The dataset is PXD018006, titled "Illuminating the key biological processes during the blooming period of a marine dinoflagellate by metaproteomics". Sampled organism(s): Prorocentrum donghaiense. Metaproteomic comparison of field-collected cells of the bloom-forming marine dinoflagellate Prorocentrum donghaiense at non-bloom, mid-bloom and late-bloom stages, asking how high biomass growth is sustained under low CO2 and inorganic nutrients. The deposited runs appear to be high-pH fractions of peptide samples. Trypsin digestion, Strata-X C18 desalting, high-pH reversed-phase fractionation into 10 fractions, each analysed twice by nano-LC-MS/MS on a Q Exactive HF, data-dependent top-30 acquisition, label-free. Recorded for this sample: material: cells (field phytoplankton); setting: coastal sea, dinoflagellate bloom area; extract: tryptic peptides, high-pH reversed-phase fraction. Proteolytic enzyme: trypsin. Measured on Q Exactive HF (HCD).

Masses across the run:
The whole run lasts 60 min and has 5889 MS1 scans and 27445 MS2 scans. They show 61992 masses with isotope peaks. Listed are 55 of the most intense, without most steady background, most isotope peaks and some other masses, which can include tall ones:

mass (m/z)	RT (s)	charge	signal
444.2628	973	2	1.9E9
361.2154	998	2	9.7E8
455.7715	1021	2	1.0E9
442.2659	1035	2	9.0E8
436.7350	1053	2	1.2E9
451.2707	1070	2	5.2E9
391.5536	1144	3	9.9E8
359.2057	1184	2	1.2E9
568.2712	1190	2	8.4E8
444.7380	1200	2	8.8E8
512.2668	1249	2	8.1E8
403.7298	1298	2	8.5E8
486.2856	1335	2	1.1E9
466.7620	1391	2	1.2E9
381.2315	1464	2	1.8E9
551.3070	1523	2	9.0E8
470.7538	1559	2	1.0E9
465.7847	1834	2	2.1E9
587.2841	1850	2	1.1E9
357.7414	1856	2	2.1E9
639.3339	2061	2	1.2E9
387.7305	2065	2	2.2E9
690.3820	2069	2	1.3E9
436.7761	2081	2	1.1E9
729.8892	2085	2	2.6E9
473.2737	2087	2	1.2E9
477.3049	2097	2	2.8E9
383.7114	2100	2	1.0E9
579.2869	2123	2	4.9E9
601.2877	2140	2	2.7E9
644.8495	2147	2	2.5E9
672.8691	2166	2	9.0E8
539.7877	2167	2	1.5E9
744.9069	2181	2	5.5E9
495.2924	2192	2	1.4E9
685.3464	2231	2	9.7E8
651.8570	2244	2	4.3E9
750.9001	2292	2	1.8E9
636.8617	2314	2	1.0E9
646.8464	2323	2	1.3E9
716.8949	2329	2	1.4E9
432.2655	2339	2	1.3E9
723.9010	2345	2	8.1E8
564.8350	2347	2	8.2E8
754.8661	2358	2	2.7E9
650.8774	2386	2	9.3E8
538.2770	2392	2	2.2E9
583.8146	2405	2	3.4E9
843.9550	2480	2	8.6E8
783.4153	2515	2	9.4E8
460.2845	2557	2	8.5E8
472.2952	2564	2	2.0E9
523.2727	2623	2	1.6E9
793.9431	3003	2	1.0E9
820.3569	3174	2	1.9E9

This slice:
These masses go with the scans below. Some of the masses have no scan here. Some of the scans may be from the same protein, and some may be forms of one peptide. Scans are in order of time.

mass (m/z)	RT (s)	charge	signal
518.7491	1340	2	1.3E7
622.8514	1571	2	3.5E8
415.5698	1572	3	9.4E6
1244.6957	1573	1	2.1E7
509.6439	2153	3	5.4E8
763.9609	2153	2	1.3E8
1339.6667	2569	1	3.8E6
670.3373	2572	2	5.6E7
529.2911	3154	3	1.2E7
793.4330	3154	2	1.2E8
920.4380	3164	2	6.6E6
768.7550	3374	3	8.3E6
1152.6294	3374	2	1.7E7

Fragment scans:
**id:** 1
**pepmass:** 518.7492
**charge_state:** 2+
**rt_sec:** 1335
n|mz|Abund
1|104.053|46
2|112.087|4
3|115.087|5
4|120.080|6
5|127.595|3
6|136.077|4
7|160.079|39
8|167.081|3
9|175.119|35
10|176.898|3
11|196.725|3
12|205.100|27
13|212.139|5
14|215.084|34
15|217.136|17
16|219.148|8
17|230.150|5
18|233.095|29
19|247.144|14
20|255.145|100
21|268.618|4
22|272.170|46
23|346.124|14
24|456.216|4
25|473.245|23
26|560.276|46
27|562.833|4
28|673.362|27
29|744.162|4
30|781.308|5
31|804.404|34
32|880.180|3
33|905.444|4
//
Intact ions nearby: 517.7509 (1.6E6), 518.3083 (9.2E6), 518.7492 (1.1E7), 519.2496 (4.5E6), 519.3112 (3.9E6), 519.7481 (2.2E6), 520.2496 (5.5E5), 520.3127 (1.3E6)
Ranking:
  MTMISPSNR | near certain, 99%
Assigned peaks: 104.05 [imm M]; 112.09 [imm R-NH3]; 175.12 [y1]; 205.10 [a2]; 215.08 [b2-H2O]; 233.10 [b2]; 346.12 [b3-H2O]; 456.22 [y4-NH3]; 473.25 [y4]; 560.28 [y5]; 673.36 [y6]; 804.40 [y7]; 905.44 [y8]

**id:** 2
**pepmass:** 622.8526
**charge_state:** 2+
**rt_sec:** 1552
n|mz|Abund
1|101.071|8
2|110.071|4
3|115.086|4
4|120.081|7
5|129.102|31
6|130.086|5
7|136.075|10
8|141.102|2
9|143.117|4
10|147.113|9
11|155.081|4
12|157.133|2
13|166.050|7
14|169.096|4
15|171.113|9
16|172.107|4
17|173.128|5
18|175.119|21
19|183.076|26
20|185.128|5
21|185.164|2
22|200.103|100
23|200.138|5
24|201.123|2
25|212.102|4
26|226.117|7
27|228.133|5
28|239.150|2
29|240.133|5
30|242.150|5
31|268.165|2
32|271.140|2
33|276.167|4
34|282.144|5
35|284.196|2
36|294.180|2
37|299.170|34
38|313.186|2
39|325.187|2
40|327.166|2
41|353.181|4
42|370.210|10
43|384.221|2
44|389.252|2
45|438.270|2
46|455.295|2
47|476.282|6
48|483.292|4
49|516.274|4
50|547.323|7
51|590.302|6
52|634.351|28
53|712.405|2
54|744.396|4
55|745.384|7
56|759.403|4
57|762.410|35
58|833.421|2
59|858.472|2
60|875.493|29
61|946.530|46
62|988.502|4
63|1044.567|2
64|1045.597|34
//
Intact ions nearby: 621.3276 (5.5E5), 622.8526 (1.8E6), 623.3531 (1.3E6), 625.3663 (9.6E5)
Ranking:
  AQVALQSASLTR | near certain, 99%
Assigned peaks: 101.07 [imm Q]; 143.12 [internal-VA-CO]; 157.13 [internal-AL-CO]; 171.11 [internal-VA]; 172.11 [a2]; 173.13 [internal-SL-CO]; 175.12 [y1]; 183.08 [b2-NH3]; 185.13 [internal-AL]; 200.10 [b2]; 200.14 [internal-QV-CO]; 201.12 [internal-SL]; 228.13 [internal-QV]; 242.15 [internal-LQ]; 276.17 [y2]; 282.14 [b3-NH3]; 284.20 [internal-VAL]; 299.17 [b3]; 313.19 [internal-ALQ]; 353.18 [b4-NH3]; 370.21 [b4]; 389.25 [y3]; 455.30 [a5]; 476.28 [y4]; 483.29 [b5]; 547.32 [y5]; 634.35 [y6]; 744.40 [y7-H2O]; 745.38 [y7-NH3]; 762.41 [y7]; 858.47 [y8-NH3]; 875.49 [y8]; 946.53 [y9]; 1045.60 [y10]

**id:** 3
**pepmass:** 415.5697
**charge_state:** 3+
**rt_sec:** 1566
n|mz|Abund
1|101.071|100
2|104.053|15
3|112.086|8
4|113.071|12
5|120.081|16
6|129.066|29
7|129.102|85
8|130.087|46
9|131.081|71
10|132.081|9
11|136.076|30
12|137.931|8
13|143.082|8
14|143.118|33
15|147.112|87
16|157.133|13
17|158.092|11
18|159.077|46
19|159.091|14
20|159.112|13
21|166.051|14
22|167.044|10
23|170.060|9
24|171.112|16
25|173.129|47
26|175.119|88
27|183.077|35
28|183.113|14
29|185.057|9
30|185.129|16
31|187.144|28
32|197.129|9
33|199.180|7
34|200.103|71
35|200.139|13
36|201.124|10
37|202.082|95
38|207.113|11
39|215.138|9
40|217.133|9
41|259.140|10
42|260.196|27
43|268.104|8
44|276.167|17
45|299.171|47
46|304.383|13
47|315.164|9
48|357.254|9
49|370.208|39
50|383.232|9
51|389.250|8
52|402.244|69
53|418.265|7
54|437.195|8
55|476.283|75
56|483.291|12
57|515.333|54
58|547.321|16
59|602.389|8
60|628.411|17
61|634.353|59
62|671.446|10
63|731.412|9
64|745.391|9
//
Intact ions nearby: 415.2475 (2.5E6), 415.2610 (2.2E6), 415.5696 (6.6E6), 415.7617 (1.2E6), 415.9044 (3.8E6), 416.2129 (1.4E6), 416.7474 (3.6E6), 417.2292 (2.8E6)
The same neutral mass as scan 2, in a different charge state and at about the same time. The peaks in common include that scan's b4, b5, y1, y2, y3, y4, y5 and y6.
Ranking:
  AQVALQSASLTR | near certain, 99%
Assigned peaks: 101.07 [imm Q]; 112.09 [imm R-NH3]; 158.09 [y1-NH3]; 175.12 [y1]; 183.08 [b2-NH3]; 200.10 [b2]; 259.14 [y2-NH3]; 276.17 [y2]; 299.17 [b3]; 370.21 [b4]; 389.25 [y3]; 476.28 [y4]; 483.29 [b5]; 547.32 [y5]; 634.35 [y6]

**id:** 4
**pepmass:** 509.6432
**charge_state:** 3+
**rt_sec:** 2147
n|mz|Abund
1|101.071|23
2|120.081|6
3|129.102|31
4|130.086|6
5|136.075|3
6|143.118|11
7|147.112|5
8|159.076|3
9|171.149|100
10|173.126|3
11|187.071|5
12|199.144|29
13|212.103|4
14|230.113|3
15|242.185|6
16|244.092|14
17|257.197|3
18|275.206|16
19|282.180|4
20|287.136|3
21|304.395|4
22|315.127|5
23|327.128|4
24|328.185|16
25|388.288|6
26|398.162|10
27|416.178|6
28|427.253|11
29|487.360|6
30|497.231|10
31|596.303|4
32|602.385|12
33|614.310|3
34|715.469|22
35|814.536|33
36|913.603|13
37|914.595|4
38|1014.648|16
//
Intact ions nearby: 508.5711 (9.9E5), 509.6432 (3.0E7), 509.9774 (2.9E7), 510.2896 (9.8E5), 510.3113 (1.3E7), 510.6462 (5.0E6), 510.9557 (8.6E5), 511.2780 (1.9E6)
Ranking:
  VVADQTVVIDVLKK | near certain, 99%
Assigned peaks: 101.07 [imm Q]; 129.10 [y1-H2O]; 130.09 [y1-NH3]; 147.11 [y1]; 159.08 [internal-AD-CO]; 171.15 [a2]; 187.07 [internal-AD]; 199.14 [b2]; 212.10 [internal-QT-H2O]; 230.11 [internal-QT]; 242.19 [a3]; 244.09 [internal-DQ]; 257.20 [y2-H2O]; 275.21 [y2]; 315.13 [internal-ADQ]; 328.19 [internal-VID]; 388.29 [y3]; 416.18 [internal-ADQT]; 427.25 [internal-VVID]; 487.36 [y4]; 596.30 [b6-H2O]; 602.39 [y5]; 614.31 [b6]; 715.47 [y6]; 814.54 [y7]; 913.60 [y8]; 1014.65 [y9]

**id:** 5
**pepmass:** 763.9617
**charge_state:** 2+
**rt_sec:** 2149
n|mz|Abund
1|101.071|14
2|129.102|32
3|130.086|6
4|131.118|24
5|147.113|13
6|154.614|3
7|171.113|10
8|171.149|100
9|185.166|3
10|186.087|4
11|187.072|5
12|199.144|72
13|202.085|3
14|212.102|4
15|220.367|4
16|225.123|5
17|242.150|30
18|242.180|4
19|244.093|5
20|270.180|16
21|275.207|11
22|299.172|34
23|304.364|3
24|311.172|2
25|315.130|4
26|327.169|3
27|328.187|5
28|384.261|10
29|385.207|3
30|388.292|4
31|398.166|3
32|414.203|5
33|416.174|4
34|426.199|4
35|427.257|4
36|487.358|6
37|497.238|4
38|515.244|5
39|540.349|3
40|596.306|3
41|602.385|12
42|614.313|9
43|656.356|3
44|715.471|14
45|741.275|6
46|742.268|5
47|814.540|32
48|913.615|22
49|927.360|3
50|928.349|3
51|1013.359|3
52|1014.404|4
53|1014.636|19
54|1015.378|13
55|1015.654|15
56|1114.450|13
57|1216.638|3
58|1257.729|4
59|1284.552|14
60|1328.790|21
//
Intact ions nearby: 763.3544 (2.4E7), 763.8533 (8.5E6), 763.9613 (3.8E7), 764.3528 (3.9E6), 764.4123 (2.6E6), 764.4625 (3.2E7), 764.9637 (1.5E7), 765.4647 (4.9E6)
The same neutral mass as scan 4, in a different charge state and at about the same time. Recurring here: scan 4's y1, y2, y3, y4, y5, y6, y7 and y8.
Ranking:
  VVADQTVVIDVLKK | near certain, 99%
Assigned peaks: 101.07 [imm Q]; 129.10 [y1-H2O]; 130.09 [y1-NH3]; 147.11 [y1]; 171.11 [internal-VA]; 171.15 [a2]; 187.07 [internal-AD]; 199.14 [b2]; 244.09 [internal-DQ]; 270.18 [b3]; 275.21 [y2]; 315.13 [internal-ADQ]; 328.19 [internal-VID]; 385.21 [b4]; 388.29 [y3]; 416.17 [internal-ADQT]; 427.26 [internal-VVID]; 487.36 [y4]; 596.31 [b6-H2O]; 602.39 [y5]; 614.31 [b6]; 715.47 [y6]; 814.54 [y7]; 913.62 [y8]; 1257.73 [y11]; 1328.79 [y12]

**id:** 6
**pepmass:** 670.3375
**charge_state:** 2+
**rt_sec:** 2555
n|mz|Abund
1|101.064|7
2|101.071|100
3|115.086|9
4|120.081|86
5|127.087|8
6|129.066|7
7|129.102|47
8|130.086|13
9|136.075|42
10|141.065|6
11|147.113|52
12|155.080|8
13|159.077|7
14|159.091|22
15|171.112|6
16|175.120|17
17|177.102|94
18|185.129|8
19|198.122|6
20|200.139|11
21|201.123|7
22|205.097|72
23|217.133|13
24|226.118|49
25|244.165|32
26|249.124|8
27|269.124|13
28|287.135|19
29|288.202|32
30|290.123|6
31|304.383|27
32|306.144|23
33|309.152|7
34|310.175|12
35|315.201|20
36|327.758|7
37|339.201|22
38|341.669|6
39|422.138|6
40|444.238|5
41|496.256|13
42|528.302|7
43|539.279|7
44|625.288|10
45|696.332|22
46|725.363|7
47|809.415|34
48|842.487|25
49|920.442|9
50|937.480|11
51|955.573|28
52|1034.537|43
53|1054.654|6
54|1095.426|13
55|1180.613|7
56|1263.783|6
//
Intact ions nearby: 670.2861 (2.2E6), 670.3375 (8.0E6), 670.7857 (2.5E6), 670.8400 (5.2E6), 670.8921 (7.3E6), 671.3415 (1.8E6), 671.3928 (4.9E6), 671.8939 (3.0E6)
Ranking:
  GFTPQLAEWYK | near certain, 99%
Assigned peaks: 101.07 [imm Q]; 120.08 [imm F]; 129.10 [y1-H2O]; 130.09 [y1-NH3]; 136.08 [imm Y]; 147.11 [y1]; 159.09 [imm W]; 177.10 [a2]; 185.13 [internal-LA]; 198.12 [internal-PQ-CO]; 205.10 [b2]; 226.12 [internal-PQ]; 249.12 [internal-FT]; 306.14 [b3]; 310.18 [y2]; 339.20 [internal-PQL]; 496.26 [y3]; 539.28 [internal-PQLAE]; 625.29 [y4]; 696.33 [y5]; 725.36 [internal-PQLAEW]; 809.42 [y6]; 920.44 [y7-NH3]; 937.48 [y7]; 1034.54 [y8]

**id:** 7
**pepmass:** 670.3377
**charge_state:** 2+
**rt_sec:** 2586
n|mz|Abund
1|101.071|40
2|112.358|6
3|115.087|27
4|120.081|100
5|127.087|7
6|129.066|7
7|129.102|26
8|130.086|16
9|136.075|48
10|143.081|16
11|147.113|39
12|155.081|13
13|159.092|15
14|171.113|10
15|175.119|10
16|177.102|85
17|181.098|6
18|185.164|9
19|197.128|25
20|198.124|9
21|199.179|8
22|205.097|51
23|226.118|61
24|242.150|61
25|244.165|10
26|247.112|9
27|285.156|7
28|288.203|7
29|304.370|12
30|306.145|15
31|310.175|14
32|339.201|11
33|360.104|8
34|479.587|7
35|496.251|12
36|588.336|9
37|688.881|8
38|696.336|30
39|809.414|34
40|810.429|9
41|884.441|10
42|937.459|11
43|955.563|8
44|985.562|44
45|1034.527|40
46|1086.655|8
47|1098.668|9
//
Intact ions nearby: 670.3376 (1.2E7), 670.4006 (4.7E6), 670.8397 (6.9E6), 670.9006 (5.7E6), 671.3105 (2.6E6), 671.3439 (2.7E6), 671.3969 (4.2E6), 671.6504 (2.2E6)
The same precursor as scan 6. The peaks in common include that scan's b2, b3, y1, y2, y3, y5, y6 and y8.
Ranking:
  GFTPQLAEWYK | near certain, 99%
Assigned peaks: 101.07 [imm Q]; 120.08 [imm F]; 129.10 [y1-H2O]; 130.09 [y1-NH3]; 136.08 [imm Y]; 147.11 [y1]; 159.09 [imm W]; 177.10 [a2]; 198.12 [internal-PQ-CO]; 205.10 [b2]; 226.12 [internal-PQ]; 242.15 [internal-QL]; 306.15 [b3]; 310.18 [y2]; 339.20 [internal-PQL]; 496.25 [y3]; 696.34 [y5]; 809.41 [y6]; 1034.53 [y8]

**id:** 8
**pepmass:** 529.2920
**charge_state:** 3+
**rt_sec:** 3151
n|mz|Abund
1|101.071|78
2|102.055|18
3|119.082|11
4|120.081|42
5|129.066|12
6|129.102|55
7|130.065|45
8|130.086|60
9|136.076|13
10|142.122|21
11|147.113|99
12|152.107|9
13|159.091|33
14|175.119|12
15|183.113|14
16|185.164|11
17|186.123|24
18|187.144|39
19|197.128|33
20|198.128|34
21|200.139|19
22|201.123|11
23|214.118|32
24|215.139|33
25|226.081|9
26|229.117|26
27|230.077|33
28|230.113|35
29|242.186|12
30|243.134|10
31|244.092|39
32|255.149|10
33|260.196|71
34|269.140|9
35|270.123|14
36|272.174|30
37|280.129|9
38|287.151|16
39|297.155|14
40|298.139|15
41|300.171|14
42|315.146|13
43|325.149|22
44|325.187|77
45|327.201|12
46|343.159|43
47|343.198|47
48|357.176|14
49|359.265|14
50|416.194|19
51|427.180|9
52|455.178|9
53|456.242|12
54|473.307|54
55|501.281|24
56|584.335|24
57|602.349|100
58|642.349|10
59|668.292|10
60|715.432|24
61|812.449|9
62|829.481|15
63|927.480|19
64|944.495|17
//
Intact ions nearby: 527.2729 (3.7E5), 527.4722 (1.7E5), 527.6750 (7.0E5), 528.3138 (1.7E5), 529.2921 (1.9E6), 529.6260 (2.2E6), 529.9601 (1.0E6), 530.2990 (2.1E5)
Ranking:
  LTQWIDNLENVIK | near certain, 99%
Assigned peaks: 101.07 [imm Q]; 102.06 [imm E]; 129.10 [y1-H2O]; 130.09 [y1-NH3]; 147.11 [y1]; 159.09 [imm W]; 186.12 [internal-NV-CO]; 187.14 [a2]; 197.13 [b2-H2O]; 201.12 [internal-ID-CO]; 214.12 [internal-NV]; 215.14 [b2]; 226.08 [internal-EN-H2O]; 229.12 [internal-ID]; 230.08 [internal-DN]; 230.11 [internal-TQ]; 242.19 [y2-H2O]; 243.13 [internal-LE]; 244.09 [internal-EN]; 260.20 [y2]; 272.17 [internal-WI-CO]; 287.15 [internal-QW-CO]; 300.17 [internal-WI]; 315.15 [internal-QW]; 325.19 [b3-H2O]; 327.20 [internal-NVI]; 343.16 [internal-IDN]; 343.20 [b3]; 357.18 [internal-NLE]; 359.27 [y3]; 416.19 [internal-TQW]; 456.24 [internal-IDNL]; 473.31 [y4]; 584.34 [y5-H2O]; 602.35 [y5]; 715.43 [y6]; 812.45 [y7-NH3]; 829.48 [y7]; 927.48 [y8-NH3]; 944.50 [y8]

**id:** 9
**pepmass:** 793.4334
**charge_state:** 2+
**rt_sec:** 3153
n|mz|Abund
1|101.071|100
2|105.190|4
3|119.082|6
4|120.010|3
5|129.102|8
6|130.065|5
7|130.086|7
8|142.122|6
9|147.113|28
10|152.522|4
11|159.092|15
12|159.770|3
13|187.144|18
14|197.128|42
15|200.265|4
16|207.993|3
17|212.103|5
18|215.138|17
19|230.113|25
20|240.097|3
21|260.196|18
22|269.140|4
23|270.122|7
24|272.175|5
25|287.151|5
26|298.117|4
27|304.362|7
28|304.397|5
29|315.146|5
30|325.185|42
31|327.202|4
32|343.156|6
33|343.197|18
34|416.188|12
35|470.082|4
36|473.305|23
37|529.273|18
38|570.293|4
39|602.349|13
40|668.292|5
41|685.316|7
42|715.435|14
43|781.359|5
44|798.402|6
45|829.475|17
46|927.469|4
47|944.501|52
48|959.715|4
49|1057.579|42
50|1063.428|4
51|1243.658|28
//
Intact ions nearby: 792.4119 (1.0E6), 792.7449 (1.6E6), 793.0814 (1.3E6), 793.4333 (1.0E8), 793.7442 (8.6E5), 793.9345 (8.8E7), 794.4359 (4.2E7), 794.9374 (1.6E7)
Same neutral mass as scan 8, in a different charge state and at about the same time. Recurring here: that scan's b3, y1, y2, y4, y5, y6, y7 and y8.
Ranking:
  LTQWIDNLENVIK | near certain, 99%
Assigned peaks: 101.07 [imm Q]; 129.10 [y1-H2O]; 130.09 [y1-NH3]; 147.11 [y1]; 159.09 [imm W]; 187.14 [a2]; 197.13 [b2-H2O]; 212.10 [internal-TQ-H2O]; 215.14 [b2]; 230.11 [internal-TQ]; 260.20 [y2]; 287.15 [internal-QW-CO]; 315.15 [internal-QW]; 325.19 [b3-H2O]; 327.20 [internal-NVI]; 343.20 [b3]; 416.19 [internal-TQW]; 473.31 [y4]; 529.27 [b4]; 602.35 [y5]; 715.44 [y6]; 829.48 [y7]; 927.47 [y8-NH3]; 944.50 [y8]; 1057.58 [y9]; 1243.66 [y10]

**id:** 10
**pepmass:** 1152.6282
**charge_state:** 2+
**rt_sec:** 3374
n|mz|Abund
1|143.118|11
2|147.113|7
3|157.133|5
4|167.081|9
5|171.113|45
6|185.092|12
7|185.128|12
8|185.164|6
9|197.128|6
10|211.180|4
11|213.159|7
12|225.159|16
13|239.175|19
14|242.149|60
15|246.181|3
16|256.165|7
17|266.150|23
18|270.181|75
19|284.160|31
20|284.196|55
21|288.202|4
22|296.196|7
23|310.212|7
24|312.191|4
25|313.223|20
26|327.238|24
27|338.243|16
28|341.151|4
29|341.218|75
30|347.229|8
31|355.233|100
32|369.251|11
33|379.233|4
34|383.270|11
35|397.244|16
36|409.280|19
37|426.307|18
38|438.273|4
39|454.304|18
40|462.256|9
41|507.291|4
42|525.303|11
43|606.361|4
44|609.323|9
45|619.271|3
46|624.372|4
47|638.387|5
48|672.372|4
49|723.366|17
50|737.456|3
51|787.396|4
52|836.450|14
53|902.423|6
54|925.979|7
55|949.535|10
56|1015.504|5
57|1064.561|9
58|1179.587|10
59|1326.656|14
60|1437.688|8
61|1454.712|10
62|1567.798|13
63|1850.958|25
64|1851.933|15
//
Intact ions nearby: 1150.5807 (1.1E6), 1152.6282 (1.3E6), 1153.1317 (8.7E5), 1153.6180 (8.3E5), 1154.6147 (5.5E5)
Ranking:
  VAVALPSVIQFDDILNFDTVK | near certain, 99%
Assigned peaks: 143.12 [a2]; 147.11 [y1]; 157.13 [internal-AL-CO]; 167.08 [internal-PS-H2O]; 171.11 [b2]; 185.09 [internal-PS]; 185.13 [internal-AL]; 185.16 [internal-VI-CO]; 213.16 [internal-VI]; 242.15 [internal-IQ]; 246.18 [y2]; 266.15 [internal-PSV-H2O]; 270.18 [b3]; 284.16 [internal-PSV]; 284.20 [internal-VAL]; 313.22 [a4]; 341.22 [b4]; 347.23 [y3]; 355.23 [internal-AVAL]; 397.24 [internal-LPSV]; 426.31 [a5]; 454.30 [b5]; 462.26 [y4]; 525.30 [internal-PSVIQ]; 609.32 [y5]; 638.39 [b7]; 672.37 [internal-PSVIQF]; 723.37 [y6]; 737.46 [b8]; 836.45 [y7]; 925.98 [y16^2+]; 949.54 [y8]; 1064.56 [y9]; 1179.59 [y10]; 1326.66 [y11]; 1437.69 [y12-NH3]; 1454.71 [y12]; 1567.80 [y13]; 1850.96 [y16]

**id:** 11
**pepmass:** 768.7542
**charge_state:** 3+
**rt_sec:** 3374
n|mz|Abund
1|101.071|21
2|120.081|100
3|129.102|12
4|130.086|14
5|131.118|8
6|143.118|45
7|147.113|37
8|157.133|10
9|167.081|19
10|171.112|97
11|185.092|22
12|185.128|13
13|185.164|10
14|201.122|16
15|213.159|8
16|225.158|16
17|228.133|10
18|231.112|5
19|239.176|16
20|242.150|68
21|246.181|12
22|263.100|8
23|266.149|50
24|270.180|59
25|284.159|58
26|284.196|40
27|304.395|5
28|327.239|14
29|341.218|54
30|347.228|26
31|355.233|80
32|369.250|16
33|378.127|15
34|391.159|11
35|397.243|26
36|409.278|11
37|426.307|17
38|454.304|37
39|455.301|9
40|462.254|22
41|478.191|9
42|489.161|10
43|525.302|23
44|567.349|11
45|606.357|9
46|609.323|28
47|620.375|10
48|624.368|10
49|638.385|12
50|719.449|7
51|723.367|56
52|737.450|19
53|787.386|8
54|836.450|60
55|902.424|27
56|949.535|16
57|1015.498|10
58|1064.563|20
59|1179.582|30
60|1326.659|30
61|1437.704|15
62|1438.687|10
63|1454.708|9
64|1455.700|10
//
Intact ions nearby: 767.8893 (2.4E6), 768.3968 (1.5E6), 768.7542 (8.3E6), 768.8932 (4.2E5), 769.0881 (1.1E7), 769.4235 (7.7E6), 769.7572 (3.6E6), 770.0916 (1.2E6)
Same neutral mass as scan 10, at another charge and at about the same time. Shared peaks include scan 10's y5, y6, y7, y8, y9, y10, y11 and y12.
Ranking:
  VAVALPSVIQFDDILNFDTVK | near certain, 99%
Assigned peaks: 101.07 [imm Q]; 120.08 [imm F]; 129.10 [y1-H2O]; 130.09 [y1-NH3]; 143.12 [a2]; 147.11 [y1]; 157.13 [internal-AL-CO]; 167.08 [internal-PS-H2O]; 171.11 [b2]; 185.09 [internal-PS]; 185.13 [internal-AL]; 185.16 [internal-VI-CO]; 201.12 [internal-TV]; 213.16 [internal-VI]; 228.13 [internal-LN]; 242.15 [internal-IQ]; 246.18 [y2]; 263.10 [internal-FD]; 266.15 [internal-PSV-H2O]; 270.18 [b3]; 284.16 [internal-PSV]; 284.20 [internal-VAL]; 341.22 [b4]; 347.23 [y3]; 355.23 [internal-AVAL]; 378.13 [internal-FDD]; 391.16 [internal-QFD]; 397.24 [internal-LPSV]; 426.31 [a5]; 454.30 [b5]; 462.25 [y4]; 478.19 [internal-NFDT]; 525.30 [internal-PSVIQ]; 609.32 [y5]; 620.38 [b7-H2O]; 638.39 [b7]; 719.45 [b8-H2O]; 723.37 [y6]; 737.45 [b8]; 836.45 [y7]; 949.54 [y8]; 1064.56 [y9]; 1179.58 [y10]; 1326.66 [y11]; 1454.71 [y12]; 1455.70 [y12 isotope]

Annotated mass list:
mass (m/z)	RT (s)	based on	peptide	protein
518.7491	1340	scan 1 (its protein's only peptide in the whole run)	MTMISPSNR	geranylgeranyl diphosphate reductase (A0ABN9Y814) (rests on one peptide)
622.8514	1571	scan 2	AQVALQSASLTR	Uncharacterized protein (A0ABN9VT98)
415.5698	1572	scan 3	AQVALQSASLTR	Uncharacterized protein (A0ABN9VT98)
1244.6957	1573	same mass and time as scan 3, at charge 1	AQVALQSASLTR	Uncharacterized protein (A0ABN9VT98)
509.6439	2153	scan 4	VVADQTVVIDVLKK	Uncharacterized protein (A0ABN9VT98)
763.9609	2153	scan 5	VVADQTVVIDVLKK	Uncharacterized protein (A0ABN9VT98)
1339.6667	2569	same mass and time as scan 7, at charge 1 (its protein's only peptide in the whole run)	GFTPQLAEWYK	Thioredoxin domain-containing protein (A0ABN9RRV6) (rests on one peptide)
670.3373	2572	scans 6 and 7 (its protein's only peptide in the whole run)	GFTPQLAEWYK	Thioredoxin domain-containing protein (A0ABN9RRV6) (rests on one peptide)
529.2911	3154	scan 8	LTQWIDNLENVIK	Eukaryotic translation initiation factor 3 subunit M (A0ABN9TIM8)
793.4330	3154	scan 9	LTQWIDNLENVIK	Eukaryotic translation initiation factor 3 subunit M (A0ABN9TIM8)
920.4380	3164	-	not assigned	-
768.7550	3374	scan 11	VAVALPSVIQFDDILNFDTVK	Eukaryotic translation initiation factor 3 subunit M (A0ABN9TIM8)
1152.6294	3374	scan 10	VAVALPSVIQFDDILNFDTVK	Eukaryotic translation initiation factor 3 subunit M (A0ABN9TIM8)

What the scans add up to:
- Scans 2, 3, 4 and 5: 2 peptides of Uncharacterized protein (PCOR1329_LOCUS60932, A0ABN9VT98, Prorocentrum cordatum). These scans cover residues 555-566 and 576-589 of its 760 residues.
- Scans 8, 9, 10 and 11: 2 peptides of Eukaryotic translation initiation factor 3 subunit M (PCOR1329_LOCUS39455, A0ABN9TIM8, Prorocentrum cordatum). These scans cover residues 242-262 and 389-401 of its 426 residues.